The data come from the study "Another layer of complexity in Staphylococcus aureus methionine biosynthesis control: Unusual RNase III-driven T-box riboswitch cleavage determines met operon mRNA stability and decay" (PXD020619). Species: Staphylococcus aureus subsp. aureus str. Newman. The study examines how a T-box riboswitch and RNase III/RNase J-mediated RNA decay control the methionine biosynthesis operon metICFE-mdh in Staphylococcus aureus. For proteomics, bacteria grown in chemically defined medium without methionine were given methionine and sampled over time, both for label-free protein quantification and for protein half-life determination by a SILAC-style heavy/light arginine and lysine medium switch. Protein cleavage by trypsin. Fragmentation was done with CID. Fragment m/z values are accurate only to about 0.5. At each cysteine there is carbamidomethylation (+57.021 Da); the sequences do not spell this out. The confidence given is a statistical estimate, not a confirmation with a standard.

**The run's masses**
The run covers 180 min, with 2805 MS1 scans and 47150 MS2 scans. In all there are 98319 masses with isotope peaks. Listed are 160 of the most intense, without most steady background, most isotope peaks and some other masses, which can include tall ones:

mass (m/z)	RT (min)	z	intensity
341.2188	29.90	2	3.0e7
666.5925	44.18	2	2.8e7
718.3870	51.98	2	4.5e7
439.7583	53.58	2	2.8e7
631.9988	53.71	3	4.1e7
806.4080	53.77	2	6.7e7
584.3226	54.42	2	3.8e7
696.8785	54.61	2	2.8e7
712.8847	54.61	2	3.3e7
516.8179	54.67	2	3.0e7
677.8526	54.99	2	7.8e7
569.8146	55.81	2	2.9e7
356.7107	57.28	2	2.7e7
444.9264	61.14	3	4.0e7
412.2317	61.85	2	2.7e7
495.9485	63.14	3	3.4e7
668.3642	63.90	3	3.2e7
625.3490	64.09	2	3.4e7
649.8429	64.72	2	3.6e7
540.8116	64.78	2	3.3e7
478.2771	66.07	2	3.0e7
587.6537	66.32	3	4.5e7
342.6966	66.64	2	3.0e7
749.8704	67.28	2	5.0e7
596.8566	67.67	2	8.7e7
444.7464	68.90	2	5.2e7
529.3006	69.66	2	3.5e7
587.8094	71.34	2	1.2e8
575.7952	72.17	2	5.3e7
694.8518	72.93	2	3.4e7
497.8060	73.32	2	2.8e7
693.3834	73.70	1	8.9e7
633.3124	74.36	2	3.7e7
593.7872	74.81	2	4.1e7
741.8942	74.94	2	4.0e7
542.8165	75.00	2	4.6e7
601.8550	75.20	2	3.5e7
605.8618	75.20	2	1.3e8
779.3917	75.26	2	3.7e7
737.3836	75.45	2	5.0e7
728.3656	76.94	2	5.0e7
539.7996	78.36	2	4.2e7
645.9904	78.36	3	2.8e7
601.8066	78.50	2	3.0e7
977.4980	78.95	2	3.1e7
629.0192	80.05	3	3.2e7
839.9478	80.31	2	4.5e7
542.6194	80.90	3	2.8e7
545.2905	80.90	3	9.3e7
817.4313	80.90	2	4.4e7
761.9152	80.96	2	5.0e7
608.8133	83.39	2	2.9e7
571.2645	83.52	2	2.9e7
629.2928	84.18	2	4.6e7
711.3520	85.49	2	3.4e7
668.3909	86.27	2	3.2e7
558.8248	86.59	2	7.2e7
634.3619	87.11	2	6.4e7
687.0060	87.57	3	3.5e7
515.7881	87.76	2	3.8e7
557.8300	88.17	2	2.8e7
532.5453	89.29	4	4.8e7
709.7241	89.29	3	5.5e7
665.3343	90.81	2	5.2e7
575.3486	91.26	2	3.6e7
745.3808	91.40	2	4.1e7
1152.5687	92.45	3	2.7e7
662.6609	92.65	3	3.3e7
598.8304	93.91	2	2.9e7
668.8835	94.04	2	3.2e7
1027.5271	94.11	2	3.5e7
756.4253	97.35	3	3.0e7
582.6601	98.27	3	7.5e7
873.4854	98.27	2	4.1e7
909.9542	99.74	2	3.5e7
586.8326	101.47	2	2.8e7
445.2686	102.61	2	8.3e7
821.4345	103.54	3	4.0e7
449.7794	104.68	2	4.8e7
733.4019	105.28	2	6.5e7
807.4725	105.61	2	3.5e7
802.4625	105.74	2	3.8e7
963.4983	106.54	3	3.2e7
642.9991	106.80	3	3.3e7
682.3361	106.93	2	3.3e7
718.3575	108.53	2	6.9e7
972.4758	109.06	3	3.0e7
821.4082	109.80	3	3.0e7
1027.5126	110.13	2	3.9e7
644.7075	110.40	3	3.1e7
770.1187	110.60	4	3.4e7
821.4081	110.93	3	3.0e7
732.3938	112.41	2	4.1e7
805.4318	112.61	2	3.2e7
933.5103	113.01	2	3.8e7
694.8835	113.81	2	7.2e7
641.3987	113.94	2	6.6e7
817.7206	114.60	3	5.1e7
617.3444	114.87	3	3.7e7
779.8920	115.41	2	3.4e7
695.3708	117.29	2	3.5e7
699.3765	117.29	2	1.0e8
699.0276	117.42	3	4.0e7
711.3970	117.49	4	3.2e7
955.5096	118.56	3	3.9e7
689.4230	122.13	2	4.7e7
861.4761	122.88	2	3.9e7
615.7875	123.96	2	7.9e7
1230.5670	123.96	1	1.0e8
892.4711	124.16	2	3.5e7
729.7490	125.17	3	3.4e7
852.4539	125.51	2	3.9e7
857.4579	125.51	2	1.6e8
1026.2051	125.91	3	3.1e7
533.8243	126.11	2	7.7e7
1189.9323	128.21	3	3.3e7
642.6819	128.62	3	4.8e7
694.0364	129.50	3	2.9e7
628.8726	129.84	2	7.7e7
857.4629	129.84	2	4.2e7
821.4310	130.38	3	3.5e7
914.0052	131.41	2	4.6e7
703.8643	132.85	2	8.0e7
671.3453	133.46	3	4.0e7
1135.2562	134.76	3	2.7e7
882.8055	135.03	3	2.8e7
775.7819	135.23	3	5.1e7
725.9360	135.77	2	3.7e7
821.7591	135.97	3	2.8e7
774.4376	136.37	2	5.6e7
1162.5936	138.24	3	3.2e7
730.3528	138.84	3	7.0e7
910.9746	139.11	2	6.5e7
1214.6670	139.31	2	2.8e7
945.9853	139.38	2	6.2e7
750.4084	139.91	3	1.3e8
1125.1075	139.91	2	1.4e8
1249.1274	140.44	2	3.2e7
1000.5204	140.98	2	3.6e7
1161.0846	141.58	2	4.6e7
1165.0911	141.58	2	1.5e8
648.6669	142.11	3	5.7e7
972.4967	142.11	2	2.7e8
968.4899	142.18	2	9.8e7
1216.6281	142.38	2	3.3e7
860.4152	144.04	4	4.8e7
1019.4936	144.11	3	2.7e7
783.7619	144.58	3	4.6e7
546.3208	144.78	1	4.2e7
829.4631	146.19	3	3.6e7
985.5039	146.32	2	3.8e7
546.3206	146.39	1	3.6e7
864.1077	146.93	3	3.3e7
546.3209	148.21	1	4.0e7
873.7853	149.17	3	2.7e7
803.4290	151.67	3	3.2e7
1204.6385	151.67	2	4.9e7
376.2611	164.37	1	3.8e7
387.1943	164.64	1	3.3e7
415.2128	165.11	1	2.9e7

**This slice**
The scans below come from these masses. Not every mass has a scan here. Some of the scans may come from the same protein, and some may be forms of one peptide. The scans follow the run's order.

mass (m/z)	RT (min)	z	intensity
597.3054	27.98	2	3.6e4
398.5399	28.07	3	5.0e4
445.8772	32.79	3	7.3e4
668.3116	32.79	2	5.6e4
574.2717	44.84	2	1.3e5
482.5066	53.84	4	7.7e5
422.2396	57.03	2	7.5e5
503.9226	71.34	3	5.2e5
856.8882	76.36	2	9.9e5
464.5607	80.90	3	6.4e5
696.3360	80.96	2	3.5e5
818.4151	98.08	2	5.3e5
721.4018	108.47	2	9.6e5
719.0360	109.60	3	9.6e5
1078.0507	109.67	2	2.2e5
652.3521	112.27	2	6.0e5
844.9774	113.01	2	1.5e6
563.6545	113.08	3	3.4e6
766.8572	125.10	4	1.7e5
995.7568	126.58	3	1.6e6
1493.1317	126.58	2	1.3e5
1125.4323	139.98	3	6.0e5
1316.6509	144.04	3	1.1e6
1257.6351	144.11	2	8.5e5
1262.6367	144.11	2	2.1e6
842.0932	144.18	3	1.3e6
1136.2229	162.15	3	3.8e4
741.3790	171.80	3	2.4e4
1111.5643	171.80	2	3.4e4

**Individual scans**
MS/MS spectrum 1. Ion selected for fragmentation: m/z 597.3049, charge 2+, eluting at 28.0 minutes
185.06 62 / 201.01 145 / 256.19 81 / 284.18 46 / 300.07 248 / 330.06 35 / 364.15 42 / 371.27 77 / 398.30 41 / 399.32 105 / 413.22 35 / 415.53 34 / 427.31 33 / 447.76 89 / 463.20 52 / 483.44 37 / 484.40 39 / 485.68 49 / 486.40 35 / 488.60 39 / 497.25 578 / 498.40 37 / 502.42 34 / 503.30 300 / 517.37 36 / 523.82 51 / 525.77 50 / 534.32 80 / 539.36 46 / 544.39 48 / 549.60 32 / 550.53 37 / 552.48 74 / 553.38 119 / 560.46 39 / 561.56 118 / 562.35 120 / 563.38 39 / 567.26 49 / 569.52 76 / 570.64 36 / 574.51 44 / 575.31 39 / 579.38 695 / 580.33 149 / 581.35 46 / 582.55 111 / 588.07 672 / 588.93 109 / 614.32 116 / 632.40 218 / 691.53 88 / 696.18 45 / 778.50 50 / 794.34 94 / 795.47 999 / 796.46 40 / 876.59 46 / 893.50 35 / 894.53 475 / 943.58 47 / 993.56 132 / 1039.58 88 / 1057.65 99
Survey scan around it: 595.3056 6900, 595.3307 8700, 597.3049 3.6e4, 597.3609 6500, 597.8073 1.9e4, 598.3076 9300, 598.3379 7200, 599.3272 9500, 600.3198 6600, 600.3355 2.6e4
Peak identities:
503.30	y4
632.40	y5 +E
795.47	y6 +Y
398.30	y6^2
894.53	y7 +V
447.76	y7^2
993.56	y8 +V
497.25	y8^2
201.01	b2 +AE
300.07	b3 +V
399.32	b4 +V
562.35	b5 +Y
691.53	b6 +E
1039.58	b9 +PNH
486.40	y4-17
614.32	y5-18
778.50	y6-17
876.59	y7-18
544.39	b5-18
371.27	a4
534.32	a5
588.07	precursor-18^2
563.38	b5 M+1
796.46	y6 M+1
Sequence: AEVVYEPNHK(+8), probability 99%
From: Proline--tRNA ligase (proS, A6QGG3)

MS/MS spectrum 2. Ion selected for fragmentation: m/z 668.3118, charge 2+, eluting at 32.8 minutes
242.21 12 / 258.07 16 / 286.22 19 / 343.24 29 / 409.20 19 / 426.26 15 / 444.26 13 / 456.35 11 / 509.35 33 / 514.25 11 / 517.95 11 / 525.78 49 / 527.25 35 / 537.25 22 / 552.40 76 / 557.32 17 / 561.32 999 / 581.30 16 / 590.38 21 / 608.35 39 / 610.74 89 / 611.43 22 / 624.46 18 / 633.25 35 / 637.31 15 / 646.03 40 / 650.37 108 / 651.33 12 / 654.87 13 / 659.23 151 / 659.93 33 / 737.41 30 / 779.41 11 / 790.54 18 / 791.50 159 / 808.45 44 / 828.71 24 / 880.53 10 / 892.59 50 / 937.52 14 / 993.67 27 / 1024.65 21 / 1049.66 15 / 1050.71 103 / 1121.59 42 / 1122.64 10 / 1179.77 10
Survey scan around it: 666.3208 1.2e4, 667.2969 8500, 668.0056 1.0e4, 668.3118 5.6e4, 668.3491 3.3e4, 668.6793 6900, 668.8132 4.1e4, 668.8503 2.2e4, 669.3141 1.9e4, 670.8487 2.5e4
Peak identities:
537.25	y4
608.35	y5 +A
737.41	y6 +E
808.45	y7 +A
1024.65	y9 +SE
1121.59	y10 +P
561.32	y10^2
610.74	y11^2 +V
590.38	y5-18
791.50	y7-17
552.40	y10-18^2
659.23	precursor-18^2
1122.64	y10 M+1
Sequence: DVPSEAEAQSHR(+10), probability 99%
From: Proline--tRNA ligase (proS, A6QGG3)

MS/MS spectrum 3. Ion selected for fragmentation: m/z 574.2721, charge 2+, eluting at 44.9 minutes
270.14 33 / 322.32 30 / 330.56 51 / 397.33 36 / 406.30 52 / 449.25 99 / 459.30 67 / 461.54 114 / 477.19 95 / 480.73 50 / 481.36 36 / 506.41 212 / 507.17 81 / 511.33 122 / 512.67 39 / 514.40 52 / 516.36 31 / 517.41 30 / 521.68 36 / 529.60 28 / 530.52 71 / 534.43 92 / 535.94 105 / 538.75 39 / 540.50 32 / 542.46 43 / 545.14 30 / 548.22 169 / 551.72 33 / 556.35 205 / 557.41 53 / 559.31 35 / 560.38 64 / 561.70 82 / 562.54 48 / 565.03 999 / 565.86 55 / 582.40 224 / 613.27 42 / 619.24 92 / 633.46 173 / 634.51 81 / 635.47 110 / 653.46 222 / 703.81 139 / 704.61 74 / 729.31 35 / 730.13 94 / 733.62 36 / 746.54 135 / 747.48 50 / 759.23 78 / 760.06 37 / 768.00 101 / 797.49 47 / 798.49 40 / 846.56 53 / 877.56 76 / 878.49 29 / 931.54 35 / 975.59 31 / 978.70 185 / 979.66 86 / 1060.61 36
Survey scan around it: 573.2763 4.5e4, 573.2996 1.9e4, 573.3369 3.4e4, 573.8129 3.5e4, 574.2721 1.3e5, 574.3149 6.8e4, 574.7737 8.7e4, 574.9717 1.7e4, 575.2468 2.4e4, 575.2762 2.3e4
Peak identities:
397.33	y3 +IEK(+8)
511.33	y4 +N
582.40	y5 +A
653.46	y6 +A
931.54	y8 +DY
635.47	y6-18
477.19	b4-18
548.22	b5-18
619.24	b6-18
846.56	b8-18
975.59	b9-18
565.03	precursor-18^2
Sequence: ESDYAANIEK(+8), probability 99%
From: Proline--tRNA ligase (proS, A6QGG3)

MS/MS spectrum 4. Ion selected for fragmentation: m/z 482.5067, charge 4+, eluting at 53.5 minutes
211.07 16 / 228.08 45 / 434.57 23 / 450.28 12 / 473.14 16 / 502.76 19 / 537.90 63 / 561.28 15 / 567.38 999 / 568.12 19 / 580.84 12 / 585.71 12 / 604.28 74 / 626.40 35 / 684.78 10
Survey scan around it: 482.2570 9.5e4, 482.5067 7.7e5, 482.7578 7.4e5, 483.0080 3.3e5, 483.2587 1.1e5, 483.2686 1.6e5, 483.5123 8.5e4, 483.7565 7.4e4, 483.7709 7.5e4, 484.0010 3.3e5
Peak identities:
626.40	y5
567.38	y14^3
228.08	b2 +VQ
434.57	b11^3
Sequence: VQPPHYVDK(+8)NDPFVQK(+8), probability 75%
From: Putative dipeptidase SAV1751 (SAV1751, Q7A2R1), if the peptide is right

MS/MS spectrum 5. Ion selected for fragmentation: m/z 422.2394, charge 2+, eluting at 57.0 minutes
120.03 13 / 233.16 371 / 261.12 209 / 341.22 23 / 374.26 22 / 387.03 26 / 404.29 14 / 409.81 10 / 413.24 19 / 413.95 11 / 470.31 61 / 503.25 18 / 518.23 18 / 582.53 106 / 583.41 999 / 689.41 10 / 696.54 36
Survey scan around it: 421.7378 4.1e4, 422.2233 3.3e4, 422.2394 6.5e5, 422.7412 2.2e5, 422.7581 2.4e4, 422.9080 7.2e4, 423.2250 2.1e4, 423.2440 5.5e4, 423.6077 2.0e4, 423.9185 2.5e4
Peak identities:
341.22	y3 +GEK(+8)
470.31	y4 +E
583.41	y5 +L
696.54	y6 +I
261.12	b2 +FI
374.26	b3 +L
689.41	b6 +EGE
233.16	a2
Sequence: FILEGEK(+8), probability 99%
From: Proline--tRNA ligase (proS, A6QGG3)

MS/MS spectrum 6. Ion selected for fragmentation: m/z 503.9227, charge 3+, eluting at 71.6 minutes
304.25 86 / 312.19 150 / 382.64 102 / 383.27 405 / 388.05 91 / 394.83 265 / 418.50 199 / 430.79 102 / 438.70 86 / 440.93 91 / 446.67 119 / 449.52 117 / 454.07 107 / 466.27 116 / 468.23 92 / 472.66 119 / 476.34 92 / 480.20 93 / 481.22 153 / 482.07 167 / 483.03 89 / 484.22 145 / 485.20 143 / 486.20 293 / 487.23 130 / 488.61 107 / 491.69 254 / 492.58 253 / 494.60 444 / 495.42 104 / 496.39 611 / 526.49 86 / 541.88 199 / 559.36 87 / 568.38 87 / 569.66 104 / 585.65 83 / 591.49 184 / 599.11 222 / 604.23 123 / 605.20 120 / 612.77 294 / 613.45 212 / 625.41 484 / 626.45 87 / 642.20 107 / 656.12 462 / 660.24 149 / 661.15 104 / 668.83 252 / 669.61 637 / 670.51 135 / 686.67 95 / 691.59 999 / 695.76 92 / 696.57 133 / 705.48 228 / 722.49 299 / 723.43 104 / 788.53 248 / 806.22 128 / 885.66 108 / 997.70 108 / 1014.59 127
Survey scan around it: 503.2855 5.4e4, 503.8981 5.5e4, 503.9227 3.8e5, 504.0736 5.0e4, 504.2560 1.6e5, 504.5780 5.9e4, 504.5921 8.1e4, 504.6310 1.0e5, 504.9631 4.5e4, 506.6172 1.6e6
Peak identities:
312.19	y2 +HR
383.27	y3 +A
496.39	y4 +I
625.41	y5 +E
788.53	y6 +Y
394.83	y6^2
541.88	y8^2 +YM
656.12	y10^2 +LD
691.59	y11^2 +A
722.49	b6
1014.59	b8 +YE
626.45	y5 M+1
723.43	b6 M+1
Sequence: KALDYMYEIAHR, probability 99%
From: Putative dipeptidase SAV1751 (SAV1751, Q7A2R1)

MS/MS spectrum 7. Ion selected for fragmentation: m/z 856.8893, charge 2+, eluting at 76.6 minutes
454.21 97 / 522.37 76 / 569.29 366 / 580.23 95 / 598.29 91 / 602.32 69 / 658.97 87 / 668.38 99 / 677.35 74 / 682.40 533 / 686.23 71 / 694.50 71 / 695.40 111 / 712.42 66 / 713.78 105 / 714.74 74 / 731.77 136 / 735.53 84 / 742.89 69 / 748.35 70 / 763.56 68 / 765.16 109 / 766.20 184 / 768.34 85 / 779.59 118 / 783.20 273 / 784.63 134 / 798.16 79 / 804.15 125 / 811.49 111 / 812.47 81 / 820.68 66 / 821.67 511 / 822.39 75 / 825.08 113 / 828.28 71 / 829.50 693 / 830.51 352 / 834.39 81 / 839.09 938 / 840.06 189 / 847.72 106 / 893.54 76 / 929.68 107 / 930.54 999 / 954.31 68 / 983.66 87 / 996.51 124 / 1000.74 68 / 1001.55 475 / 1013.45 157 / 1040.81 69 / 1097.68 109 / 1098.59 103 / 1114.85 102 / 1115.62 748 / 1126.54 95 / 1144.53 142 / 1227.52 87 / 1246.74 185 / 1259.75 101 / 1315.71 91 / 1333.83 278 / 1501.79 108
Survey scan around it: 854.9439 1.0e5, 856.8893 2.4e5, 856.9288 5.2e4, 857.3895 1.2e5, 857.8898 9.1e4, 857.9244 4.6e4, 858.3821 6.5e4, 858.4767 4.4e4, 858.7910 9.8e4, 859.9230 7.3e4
Peak identities:
454.21	y4
569.29	y5 +D
682.40	y6 +L
829.50	y7 +F
930.54	y8 +T
1001.55	y9 +A
1115.62	y10 +N
1246.74	y11 +M
598.29	b5
712.42	b6 +N
783.20	b7 +A
1144.53	b10 +TFL
1501.79	b13 +DNQ
811.49	y7-18
580.23	b5-18
695.40	b6-17
1013.45	b9-18
1126.54	b10-18
830.51	y7 M+1
Sequence: YSESMNATFLDNQGK(+8), probability 99%
From: Proline--tRNA ligase (proS, A6QGG3)

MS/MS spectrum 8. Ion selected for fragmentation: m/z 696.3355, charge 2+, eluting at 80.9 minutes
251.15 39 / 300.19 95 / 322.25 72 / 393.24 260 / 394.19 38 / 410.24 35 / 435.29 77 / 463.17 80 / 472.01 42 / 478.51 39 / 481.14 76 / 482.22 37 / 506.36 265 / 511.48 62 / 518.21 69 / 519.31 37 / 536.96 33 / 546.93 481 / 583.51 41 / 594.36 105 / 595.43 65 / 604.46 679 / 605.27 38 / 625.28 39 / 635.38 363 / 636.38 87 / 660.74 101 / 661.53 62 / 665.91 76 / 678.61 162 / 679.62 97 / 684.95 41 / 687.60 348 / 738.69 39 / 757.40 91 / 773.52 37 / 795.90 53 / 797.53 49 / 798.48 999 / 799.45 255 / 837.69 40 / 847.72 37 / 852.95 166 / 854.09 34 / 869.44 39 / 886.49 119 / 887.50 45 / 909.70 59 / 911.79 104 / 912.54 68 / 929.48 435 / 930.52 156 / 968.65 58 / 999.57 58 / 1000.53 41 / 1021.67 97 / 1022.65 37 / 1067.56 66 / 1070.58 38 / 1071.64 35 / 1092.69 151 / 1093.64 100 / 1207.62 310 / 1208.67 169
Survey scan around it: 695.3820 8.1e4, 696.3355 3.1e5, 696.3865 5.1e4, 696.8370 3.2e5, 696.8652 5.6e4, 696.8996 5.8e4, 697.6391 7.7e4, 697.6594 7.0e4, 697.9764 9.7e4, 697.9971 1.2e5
Peak identities:
322.25	y2 +HR(+10)
393.24	y3 +A
506.36	y4 +I
635.38	y5 +E
798.48	y6 +Y
929.48	y7 +M
1092.69	y8 +Y
546.93	y8^2
1207.62	y9 +D
660.74	y10^2 +L
300.19	b3 +ALD
463.17	b4 +Y
594.36	b5 +M
757.40	b6 +Y
886.49	b7 +E
999.57	b8 +I
1070.58	b9 +A
912.54	y7-17
435.29	a4
604.46	y9^2 or b10^2
687.60	precursor-18^2
394.19	y3 M+1
636.38	y5 M+1
799.45	y6 M+1
887.50	b7 M+1
930.52	y7 M+1
1000.53	b8 M+1
1093.64	y8 M+1
1208.67	y9 M+1
Sequence: ALDYMYEIAHR(+10), probability 99%
From: Putative dipeptidase SAV1751 (SAV1751, Q7A2R1)

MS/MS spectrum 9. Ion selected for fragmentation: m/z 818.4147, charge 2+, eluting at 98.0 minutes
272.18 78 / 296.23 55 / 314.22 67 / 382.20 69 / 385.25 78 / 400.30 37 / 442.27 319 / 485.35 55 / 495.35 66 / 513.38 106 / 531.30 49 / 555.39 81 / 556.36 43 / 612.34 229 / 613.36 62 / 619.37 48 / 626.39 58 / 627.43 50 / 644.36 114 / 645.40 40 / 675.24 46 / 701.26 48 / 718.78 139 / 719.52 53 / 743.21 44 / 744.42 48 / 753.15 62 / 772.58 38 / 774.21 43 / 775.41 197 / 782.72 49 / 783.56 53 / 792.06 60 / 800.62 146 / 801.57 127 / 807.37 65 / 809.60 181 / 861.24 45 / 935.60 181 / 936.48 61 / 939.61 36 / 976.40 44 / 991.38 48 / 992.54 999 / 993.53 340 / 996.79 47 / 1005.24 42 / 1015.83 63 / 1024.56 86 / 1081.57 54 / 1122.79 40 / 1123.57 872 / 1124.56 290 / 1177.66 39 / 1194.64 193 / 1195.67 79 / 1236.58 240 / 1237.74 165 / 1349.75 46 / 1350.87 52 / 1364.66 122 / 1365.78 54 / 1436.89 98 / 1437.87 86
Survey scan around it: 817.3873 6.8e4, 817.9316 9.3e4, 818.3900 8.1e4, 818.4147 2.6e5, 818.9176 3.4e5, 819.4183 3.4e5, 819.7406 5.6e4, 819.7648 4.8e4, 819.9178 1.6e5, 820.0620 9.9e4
Peak identities:
272.18	y2 +SR(+10)
385.25	y3 +I
442.27	y4 +G
555.39	y5 +I
612.34	y6 +G
775.41	y7 +Y
935.60	y8 +C
992.54	y9 +G
1123.57	y10 +M
1236.58	y11 +I
1349.75	y12 +L
1436.89	y13 +S
718.78	y13^2
400.30	b4
513.38	b5 +I
644.36	b6 +M
701.26	b7 +G
1024.56	b9 +CY
1081.57	b10 +G
1194.64	b11 +I
1364.66	b13 +GI
382.20	b4-18
495.35	b5-18
626.39	b6-18
1177.66	b11-17
485.35	a5
809.60	precursor-18^2
613.36	y6 M+1
645.40	b6 M+1
936.48	y8 M+1
993.53	y9 M+1
1124.56	y10 M+1
1195.67	b11 M+1
1237.74	y11 M+1
1365.78	b13 M+1
1437.87	y13 M+1
Sequence: AQSLIMGCYGIGISR(+10), probability 99%
From: Proline--tRNA ligase (proS, A6QGG3)

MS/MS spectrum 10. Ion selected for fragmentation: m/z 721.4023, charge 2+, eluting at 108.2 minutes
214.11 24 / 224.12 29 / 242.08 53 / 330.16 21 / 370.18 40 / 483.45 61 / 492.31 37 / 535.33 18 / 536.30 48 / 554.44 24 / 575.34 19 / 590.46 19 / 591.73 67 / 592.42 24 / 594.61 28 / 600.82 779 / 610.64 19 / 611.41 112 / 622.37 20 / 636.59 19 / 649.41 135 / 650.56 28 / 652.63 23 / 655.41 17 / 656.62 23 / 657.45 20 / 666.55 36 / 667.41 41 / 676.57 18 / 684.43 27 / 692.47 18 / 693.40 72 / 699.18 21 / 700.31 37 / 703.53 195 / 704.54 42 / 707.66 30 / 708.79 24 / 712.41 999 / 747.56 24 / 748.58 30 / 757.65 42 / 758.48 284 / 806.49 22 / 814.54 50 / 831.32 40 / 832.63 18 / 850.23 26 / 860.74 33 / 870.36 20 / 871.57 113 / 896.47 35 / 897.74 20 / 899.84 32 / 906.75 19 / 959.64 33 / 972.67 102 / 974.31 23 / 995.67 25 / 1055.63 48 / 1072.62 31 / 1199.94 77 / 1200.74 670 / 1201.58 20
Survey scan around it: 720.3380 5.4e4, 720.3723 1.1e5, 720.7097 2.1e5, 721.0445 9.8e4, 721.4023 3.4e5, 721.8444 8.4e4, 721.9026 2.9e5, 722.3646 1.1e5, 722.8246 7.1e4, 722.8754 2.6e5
Peak identities:
370.18	y3 +QSK(+8)
483.45	y4 +I
611.41	y5 +Q
758.48	y6 +F
871.57	y7 +L
972.67	y8 +T
1200.74	y10 +PM
600.82	y10^2
684.43	b6
831.32	b7 +F
959.64	b8 +Q
1072.62	b9 +I
554.44	b5-17
666.55	b6-18
667.41	b6-17
814.54	b7-17
1055.63	b9-17
214.11	a2
712.41	precursor-18^2
1201.58	y10 M+1
Sequence: QLPMTLFQIQSK(+8), probability 99%
From: Proline--tRNA ligase (proS, A6QGG3)

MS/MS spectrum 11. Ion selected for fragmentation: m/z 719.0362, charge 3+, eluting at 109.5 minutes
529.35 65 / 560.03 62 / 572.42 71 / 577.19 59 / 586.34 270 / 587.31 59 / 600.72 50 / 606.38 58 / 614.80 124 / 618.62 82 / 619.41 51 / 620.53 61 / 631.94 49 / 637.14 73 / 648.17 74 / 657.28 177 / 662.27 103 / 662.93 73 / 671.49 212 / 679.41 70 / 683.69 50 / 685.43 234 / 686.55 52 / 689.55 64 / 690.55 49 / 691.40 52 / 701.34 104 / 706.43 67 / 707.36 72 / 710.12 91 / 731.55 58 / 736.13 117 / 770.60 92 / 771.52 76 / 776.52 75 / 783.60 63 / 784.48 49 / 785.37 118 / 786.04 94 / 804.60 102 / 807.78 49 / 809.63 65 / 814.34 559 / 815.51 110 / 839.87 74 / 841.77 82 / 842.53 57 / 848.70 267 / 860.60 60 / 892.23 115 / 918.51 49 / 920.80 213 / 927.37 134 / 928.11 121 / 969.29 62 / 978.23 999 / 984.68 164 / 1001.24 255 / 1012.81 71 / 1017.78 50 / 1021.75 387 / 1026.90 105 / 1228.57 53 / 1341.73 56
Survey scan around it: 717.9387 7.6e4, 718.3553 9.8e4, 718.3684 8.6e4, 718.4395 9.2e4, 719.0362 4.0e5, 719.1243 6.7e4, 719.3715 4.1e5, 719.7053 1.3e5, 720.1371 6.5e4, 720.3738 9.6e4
Peak identities:
529.35	y4
685.43	y6 +VG
814.34	y7 +E
984.68	y9 +GI
770.60	y14^2
848.70	y16^2 +GV
892.23	y17^2 +S
920.80	y18^2 +G
978.23	y19^2 +D
1021.75	y20^2 +S
1228.57	b13
614.80	b13^2
1341.73	b14 +I
671.49	b14^2
736.13	b15^2 +E
785.37	b16^2 +V
1001.24	b20^2
662.27	b14-18^2
586.34	y5 or b12^2
927.37	y8 or b19^2
686.55	y6 M+1
815.51	y7 M+1
Sequence: LSDGSGVAHFAEGIEVGQVFK(+8), probability 99%
From: Proline--tRNA ligase (proS, A6QGG3)

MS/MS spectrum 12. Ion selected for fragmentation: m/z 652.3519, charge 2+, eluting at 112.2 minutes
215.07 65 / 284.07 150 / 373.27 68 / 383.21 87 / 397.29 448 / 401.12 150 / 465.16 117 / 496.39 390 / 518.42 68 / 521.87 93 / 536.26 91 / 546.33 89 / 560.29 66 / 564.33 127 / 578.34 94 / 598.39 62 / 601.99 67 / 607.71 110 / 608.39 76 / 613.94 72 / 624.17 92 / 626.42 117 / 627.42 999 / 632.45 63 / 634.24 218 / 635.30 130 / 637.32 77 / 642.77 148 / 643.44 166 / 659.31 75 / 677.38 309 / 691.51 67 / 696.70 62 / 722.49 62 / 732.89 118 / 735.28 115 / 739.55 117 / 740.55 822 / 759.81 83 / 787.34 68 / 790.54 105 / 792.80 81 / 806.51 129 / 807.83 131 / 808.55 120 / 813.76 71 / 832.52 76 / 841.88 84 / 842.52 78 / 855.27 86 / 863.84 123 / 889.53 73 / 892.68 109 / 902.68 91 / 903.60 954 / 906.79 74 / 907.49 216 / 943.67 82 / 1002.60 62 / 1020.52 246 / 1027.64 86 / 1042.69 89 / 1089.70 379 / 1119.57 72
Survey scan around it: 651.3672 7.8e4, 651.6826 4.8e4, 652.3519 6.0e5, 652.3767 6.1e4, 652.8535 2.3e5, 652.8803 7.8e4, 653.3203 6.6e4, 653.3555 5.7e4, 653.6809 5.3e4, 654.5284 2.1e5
Peak identities:
397.29	y3 +LVR(+10)
496.39	y4 +V
627.42	y5 +M
740.55	y6 +I
903.60	y7 +Y
1089.70	y9 +GE
215.07	b2 +VD
401.12	b4 +GE
564.33	b5 +Y
677.38	b6 +I
808.55	b7 +M
907.49	b8 +V
1020.52	b9 +L
1119.57	b10 +V
722.49	y6-18
383.21	b4-18
546.33	b5-18
659.31	b6-18
889.53	b8-18
1002.60	b9-18
373.27	a4
536.26	a5 or y9-18^2
643.44	precursor-18^2
Sequence: VDGEYIMVLVR(+10), probability 99%
From: Proline--tRNA ligase (proS, A6QGG3)

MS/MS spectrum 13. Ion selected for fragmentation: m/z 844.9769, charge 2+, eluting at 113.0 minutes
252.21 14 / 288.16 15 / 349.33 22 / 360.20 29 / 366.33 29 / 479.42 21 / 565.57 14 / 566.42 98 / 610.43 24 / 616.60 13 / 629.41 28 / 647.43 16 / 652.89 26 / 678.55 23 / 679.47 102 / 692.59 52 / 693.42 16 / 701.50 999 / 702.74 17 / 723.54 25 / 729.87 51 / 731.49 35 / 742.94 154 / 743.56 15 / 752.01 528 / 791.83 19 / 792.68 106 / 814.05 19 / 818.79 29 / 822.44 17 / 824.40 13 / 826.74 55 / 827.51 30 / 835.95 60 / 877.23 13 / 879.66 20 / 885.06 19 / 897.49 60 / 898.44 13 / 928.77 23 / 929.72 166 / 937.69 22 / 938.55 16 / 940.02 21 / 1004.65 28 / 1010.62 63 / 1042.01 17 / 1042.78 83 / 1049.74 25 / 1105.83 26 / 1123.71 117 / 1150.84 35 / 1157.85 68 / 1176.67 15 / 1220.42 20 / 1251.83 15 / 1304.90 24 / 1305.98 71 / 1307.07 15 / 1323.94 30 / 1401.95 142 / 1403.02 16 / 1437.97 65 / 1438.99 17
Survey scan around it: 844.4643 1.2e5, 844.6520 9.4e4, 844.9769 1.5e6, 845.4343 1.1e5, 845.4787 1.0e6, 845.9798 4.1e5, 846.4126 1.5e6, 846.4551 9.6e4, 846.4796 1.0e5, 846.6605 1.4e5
Peak identities:
366.33	y3 +NPK(+8)
479.42	y4 +I
566.42	y5 +S
679.47	y6 +I
792.68	y7 +L
929.72	y8 +H
1042.78	y9 +L
1157.85	y10 +D
1304.90	y11 +F
1401.95	y12 +P
701.50	y12^2
752.01	y13^2 +T
647.43	b6
897.49	b8 +LH
1010.62	b9 +L
1123.71	b10 +I
1323.94	b12 +SI
1437.97	b13 +N
349.33	y3-17
692.59	y12-18^2
742.94	y13-18^2
629.41	b6-18
879.66	b8-18
1105.83	b10-18
1305.98	b12-18
898.44	b8 M+1
1307.07	b12-18 M+1
1403.02	y12 M+1
1438.99	b13 M+1
Sequence: SVTPFDLHLISINPK(+8), probability 99%
From: Proline--tRNA ligase (proS, A6QGG3)

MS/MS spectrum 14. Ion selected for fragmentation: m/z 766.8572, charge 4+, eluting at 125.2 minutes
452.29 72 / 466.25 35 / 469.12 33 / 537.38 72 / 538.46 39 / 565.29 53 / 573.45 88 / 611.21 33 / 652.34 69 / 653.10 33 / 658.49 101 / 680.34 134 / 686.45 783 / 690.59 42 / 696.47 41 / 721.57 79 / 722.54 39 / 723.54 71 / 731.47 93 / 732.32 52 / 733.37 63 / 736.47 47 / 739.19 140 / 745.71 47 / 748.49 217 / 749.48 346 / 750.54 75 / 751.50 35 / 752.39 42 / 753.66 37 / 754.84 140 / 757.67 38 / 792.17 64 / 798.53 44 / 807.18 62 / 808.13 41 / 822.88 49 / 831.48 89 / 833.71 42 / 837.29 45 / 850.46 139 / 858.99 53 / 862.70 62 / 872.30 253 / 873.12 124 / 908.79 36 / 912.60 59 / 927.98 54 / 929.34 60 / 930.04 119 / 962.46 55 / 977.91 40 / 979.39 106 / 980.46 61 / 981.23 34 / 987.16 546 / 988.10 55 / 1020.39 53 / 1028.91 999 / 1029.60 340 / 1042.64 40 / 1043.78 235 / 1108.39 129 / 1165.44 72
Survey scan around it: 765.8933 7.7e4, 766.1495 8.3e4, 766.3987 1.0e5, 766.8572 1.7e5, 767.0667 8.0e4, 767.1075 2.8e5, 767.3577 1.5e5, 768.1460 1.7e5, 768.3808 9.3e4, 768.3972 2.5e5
Peak identities:
573.45	y5
736.47	y6 +Y
850.46	y7 +N
979.39	y8 +E
754.84	y13^2
872.30	b14^2
987.16	b16^2 +DD
658.49	b16^3
1043.78	b17^2 +I
1108.39	b18^2 +E
739.19	b18^3
831.48	b20^3 +NY
980.46	y8 M+1
Sequence: INTYDWFK(+8)EHLTSVDDIENYDSTDK(+8), probability 99%
From: Pyruvate ferredoxin oxidoreductase, beta subunit (porB, A0A0H3KCH0)

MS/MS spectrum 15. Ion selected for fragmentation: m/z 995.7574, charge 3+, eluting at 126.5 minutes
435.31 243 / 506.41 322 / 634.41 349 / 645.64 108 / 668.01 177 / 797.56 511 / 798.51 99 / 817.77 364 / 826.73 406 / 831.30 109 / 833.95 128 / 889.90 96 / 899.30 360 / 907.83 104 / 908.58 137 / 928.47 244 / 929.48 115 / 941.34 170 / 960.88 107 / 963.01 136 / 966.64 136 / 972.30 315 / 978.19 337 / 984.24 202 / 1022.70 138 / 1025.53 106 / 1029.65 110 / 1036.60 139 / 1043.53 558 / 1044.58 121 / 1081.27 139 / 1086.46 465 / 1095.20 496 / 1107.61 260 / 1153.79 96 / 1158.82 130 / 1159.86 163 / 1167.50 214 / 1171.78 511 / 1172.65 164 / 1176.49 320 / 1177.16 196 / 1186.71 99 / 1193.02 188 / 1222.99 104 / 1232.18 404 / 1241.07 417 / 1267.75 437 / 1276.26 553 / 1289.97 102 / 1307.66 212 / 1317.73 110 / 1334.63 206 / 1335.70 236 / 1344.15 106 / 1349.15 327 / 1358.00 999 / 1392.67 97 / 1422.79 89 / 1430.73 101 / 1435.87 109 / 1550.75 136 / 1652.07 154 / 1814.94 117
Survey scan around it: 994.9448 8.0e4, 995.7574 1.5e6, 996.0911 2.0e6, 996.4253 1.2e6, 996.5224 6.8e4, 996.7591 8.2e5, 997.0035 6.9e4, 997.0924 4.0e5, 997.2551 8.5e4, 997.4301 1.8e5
Peak identities:
435.31	y3 +YSR(+10)
506.41	y4 +A
634.41	y5 +Q
797.56	y6 +Y
928.47	y7 +M
1043.53	y8 +D
1171.78	y9 +Q
1334.63	y10 +Y
668.01	y10^2
1435.87	y24^2
1036.60	b9
1107.61	b10 +A
1307.66	b12 +SL
1422.79	b13 +D
1550.75	b14 +Q
826.73	b15^2 +T
1814.94	b16 +Y
907.83	b16^2
972.30	b17^2 +Q
1029.65	b18^2 +D
1095.20	b19^2 +M
1176.49	b20^2 +Y
1276.26	b22^2 +QA
1358.00	b23^2 +Y
1025.53	y8-18
1317.73	y10-17
966.64	y16-18^2
645.64	b12-18^2
963.01	b17-18^2
798.51	y6 M+1
929.48	y7 M+1
1044.58	y8 M+1
1172.65	y9 M+1
Sequence: DAYSFHADEASLDQTYQDMYQAYSR(+10), probability 99%
From: Proline--tRNA ligase (proS, A6QGG3)

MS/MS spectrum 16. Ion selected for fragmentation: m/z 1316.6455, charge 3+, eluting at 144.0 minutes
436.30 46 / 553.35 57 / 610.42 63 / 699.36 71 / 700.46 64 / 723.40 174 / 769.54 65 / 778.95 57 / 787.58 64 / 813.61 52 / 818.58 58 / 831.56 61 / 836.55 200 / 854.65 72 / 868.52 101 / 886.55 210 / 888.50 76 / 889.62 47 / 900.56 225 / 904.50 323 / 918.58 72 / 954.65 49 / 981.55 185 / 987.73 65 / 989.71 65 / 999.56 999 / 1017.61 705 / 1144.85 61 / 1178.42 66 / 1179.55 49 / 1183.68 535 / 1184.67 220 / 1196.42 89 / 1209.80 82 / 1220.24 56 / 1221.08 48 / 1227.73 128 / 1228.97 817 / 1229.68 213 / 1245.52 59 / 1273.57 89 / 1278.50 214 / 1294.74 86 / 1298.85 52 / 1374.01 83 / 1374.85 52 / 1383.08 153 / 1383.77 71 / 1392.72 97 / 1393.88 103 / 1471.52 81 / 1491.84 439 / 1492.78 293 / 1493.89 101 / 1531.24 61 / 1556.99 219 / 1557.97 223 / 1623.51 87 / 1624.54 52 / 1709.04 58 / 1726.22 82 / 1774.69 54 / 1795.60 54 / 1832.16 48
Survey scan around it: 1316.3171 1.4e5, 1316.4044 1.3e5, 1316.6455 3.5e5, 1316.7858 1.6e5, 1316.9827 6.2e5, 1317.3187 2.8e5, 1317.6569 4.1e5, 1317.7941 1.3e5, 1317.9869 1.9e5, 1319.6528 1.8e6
Peak identities:
787.58	y7
888.50	y8 +T
987.73	y9 +V
1183.68	y11 +PV
1556.99	y14 +PFE
778.95	y14^2
836.55	y15^2 +N(deam)
1228.97	y23^2
1278.50	y24^2 +V
1392.72	b13
1491.84	b14 +V
1196.42	b23^2
1383.08	b26^2 +PFE
1795.60	b34^2
769.54	y7-18
1294.74	y12-18
1220.24	y23-18^2
889.62	y8 M+1
1184.67	y11 M+1
1393.88	b13 M+1
1492.78	b14 M+1
1557.97	y14 M+1
Sequence: GNDVLGILCHVDVVPAGDGWDSN(deam)PFEPVVTEDAIIAR, probability 80%
From: Putative dipeptidase SAV1751 (SAV1751, Q7A2R1), if the peptide is right

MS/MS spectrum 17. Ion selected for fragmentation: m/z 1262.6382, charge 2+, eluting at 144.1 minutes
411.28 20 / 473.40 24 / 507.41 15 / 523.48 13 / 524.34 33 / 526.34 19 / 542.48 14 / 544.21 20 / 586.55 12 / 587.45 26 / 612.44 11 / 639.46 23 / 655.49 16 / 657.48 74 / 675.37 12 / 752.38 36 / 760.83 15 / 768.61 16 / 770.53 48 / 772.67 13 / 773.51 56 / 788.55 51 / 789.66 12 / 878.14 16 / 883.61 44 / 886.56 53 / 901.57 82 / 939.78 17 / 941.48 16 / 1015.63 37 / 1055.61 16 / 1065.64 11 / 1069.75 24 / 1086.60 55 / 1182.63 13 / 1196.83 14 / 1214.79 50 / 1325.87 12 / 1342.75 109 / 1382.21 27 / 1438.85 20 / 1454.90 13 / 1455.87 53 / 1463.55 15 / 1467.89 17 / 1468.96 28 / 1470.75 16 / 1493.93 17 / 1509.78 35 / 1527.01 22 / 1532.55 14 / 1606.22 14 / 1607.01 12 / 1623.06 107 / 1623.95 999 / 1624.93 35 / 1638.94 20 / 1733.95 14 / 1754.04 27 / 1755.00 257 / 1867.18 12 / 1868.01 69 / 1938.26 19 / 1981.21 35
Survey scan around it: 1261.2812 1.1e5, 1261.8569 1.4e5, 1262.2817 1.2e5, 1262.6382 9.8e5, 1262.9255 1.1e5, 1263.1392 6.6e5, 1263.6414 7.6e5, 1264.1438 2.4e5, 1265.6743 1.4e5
Peak identities:
587.45	y5
773.51	y6 +W
886.56	y7 +L
1015.63	y8 +E
1086.60	y9 +A
1214.79	y10 +Q
1342.75	y11 +Q
1455.87	y12 +L
1527.01	y13 +A
1623.95	y14 +P
1755.00	y15 +M
1868.01	y16 +L
1981.21	y17 +I
657.48	b6
770.53	b7 +L
901.57	b8 +M
1069.75	b10 +PA
1638.94	b15
526.34	b5-18
639.46	b6-18
883.61	b8-18
1624.93	y14 M+1
Sequence: IDSVEILMPALQQAELWEESGR(+10), probability 99%
From: Proline--tRNA ligase (proS, A6QGG3)

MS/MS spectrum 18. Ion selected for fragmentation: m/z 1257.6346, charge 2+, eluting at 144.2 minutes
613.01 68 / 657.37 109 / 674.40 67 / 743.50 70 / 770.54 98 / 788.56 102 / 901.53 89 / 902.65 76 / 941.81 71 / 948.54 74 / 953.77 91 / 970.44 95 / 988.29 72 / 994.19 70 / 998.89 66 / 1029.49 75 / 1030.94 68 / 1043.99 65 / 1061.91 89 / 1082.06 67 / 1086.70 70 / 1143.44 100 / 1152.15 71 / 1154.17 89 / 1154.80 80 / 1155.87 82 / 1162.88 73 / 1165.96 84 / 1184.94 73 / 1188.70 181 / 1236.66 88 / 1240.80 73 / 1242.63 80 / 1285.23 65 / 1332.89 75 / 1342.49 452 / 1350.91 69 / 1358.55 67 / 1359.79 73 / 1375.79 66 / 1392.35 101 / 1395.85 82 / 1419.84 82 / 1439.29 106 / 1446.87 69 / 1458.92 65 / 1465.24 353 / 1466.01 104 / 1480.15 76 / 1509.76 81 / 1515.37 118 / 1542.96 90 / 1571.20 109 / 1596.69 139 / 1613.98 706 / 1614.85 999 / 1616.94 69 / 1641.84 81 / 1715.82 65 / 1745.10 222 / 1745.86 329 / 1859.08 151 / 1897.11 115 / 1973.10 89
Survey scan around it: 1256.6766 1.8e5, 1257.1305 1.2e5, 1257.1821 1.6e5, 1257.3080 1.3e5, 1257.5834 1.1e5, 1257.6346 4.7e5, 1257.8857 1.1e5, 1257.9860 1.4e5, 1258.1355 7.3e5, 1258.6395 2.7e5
Relative to scan 17, this peptide measures about 10.01 Da lighter. Shared peaks include scan 17's b6, b7 and b8. Moved by the same mass: scan 17's y11 to 1332.89, y14 to 1613.98, y15 to 1745.10.
Peak identities:
1332.89	y11
1613.98	y14 +PAL
1745.10	y15 +M
657.37	b6
770.54	b7 +L
901.53	b8 +M
1509.76	b14
970.44	a9
1154.80	a11
Sequence: IDSVEILMPALQQAELWEESGR, probability 90%
From: Proline--tRNA ligase (proS, A6QGG3)

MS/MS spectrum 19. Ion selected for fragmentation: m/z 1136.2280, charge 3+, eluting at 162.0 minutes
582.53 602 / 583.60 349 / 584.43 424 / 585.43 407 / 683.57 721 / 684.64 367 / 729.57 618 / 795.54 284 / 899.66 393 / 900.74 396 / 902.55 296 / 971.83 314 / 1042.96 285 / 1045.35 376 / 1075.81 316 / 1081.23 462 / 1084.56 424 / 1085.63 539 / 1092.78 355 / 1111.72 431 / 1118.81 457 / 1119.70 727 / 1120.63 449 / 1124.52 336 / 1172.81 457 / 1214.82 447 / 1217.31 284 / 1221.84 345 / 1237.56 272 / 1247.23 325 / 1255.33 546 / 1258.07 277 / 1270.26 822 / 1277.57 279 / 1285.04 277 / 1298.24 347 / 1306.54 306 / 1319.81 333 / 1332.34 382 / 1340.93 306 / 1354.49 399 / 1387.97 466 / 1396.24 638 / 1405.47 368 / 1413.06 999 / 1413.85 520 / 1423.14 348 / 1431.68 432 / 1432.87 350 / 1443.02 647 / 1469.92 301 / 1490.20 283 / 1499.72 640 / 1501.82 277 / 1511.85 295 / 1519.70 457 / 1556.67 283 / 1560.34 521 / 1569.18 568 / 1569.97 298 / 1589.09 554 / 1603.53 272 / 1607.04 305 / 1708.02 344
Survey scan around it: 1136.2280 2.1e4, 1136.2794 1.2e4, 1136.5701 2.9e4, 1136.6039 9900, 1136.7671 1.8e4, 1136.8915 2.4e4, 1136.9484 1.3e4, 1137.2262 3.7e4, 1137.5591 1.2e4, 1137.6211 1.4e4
Peak identities:
582.53	y5
729.57	y6 +F
899.66	y8 +GL
1084.56	y10 +NA
1443.02	y13 +DNE
1045.35	y19^2
1431.68	b13
1432.87	b13 M+1
Sequence: FHTDVMGDVTTNIGVITYDNENAGLFGINLR(+10), probability 60%
From: Putative dipeptidase SAV1751 (SAV1751, Q7A2R1), if the peptide is right

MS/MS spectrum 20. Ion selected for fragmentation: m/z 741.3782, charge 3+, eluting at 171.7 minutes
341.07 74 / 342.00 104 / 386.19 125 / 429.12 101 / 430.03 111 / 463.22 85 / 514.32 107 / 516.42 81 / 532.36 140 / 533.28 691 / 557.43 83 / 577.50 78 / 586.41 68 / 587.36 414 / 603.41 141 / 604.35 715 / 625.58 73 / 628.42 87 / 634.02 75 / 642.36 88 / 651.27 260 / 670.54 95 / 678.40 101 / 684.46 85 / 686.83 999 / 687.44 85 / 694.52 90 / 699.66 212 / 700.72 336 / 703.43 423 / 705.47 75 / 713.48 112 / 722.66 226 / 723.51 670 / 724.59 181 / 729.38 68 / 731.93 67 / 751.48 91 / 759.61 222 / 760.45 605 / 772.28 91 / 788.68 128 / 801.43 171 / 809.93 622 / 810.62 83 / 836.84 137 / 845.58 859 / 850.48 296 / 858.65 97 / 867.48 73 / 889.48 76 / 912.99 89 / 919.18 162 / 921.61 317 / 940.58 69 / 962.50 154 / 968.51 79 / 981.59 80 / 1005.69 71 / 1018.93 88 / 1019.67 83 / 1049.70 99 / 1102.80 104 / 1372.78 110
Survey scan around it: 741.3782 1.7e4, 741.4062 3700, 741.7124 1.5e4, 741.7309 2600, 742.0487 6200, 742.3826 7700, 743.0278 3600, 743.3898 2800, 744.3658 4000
Peak identities:
386.19	y3 +SNR(+10)
533.28	y4 +F
604.35	y5 +A
703.43	y6 +V
850.48	y7 +F
921.61	y8 +A
1049.70	y9 +Q
981.59	y18^2
532.36	b5
759.61	b7 +NL
587.36	b11^2
651.27	b12^2 +Q
1372.78	b13 +A
686.83	b13^2
760.45	b14^2 +F
809.93	b15^2 +V
845.58	b16^2 +A
919.18	b17^2 +F
962.50	b18^2 +S
1019.67	b19^2 +N
586.41	y5-18
723.51	y13-18^2
514.32	b5-18
628.42	b6-18
642.36	b12-18^2
751.48	b14-18^2
Sequence: FLASLNLDNNAQAFVAFSNR(+10), probability 99%
From: Putative dipeptidase SAV1751 (SAV1751, Q7A2R1)

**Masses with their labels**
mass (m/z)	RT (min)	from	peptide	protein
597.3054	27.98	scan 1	AEVVYEPNHK(+8)	proS
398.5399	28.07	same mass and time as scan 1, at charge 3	AEVVYEPNHK(+8)	proS
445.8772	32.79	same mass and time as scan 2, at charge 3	DVPSEAEAQSHR(+10)	proS
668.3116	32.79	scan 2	DVPSEAEAQSHR(+10)	proS
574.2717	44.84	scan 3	ESDYAANIEK(+8)	proS
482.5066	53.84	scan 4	VQPPHYVDK(+8)NDPFVQK(+8) (uncertain)	SAV1751, if the peptide is right
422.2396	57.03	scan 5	FILEGEK(+8)	proS
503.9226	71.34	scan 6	KALDYMYEIAHR	SAV1751
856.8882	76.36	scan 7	YSESMNATFLDNQGK(+8)	proS
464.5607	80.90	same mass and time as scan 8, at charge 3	ALDYMYEIAHR(+10)	SAV1751
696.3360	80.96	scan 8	ALDYMYEIAHR(+10)	SAV1751
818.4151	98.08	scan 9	AQSLIMGCYGIGISR(+10)	proS
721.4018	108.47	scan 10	QLPMTLFQIQSK(+8)	proS
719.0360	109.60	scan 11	LSDGSGVAHFAEGIEVGQVFK(+8)	proS
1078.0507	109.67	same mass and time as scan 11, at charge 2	LSDGSGVAHFAEGIEVGQVFK(+8)	proS
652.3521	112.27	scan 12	VDGEYIMVLVR(+10)	proS
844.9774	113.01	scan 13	SVTPFDLHLISINPK(+8)	proS
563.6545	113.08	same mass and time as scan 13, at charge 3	SVTPFDLHLISINPK(+8)	proS
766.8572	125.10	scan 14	INTYDWFK(+8)EHLTSVDDIENYDSTDK(+8)	porB
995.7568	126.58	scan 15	DAYSFHADEASLDQTYQDMYQAYSR(+10)	proS
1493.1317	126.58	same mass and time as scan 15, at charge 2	DAYSFHADEASLDQTYQDMYQAYSR(+10)	proS
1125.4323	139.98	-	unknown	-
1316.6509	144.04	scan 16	GNDVLGILCHVDVVPAGDGWDSN(deam)PFEPVVTEDAIIAR (uncertain)	SAV1751, if the peptide is right
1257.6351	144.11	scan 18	IDSVEILMPALQQAELWEESGR	proS
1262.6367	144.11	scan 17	IDSVEILMPALQQAELWEESGR(+10)	proS
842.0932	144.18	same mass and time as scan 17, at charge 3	IDSVEILMPALQQAELWEESGR(+10)	proS
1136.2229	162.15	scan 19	FHTDVMGDVTTNIGVITYDNENAGLFGINLR(+10) (uncertain)	SAV1751, if the peptide is right
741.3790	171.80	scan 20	FLASLNLDNNAQAFVAFSNR(+10)	SAV1751
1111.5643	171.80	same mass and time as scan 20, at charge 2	FLASLNLDNNAQAFVAFSNR(+10)	SAV1751

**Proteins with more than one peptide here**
- Scans 1, 2, 3, 5, 7, 9, 10, 11, 12, 13, 15, 17 and 18: 12 peptides of Proline--tRNA ligase (proS, A6QGG3). These scans cover residues 13-24, 64-85, 127-138, 159-183, 226-245, 285-295, 385-412, 417-446 and 466-480 of its 567 residues.
- Scans 6, 8 and 20: 3 peptides of Putative dipeptidase SAV1751 (SAV1751, Q7A2R1). These scans cover residues 44-55 and 286-305 of its 469 residues. Scans 4, 16 and 19 may belong here too.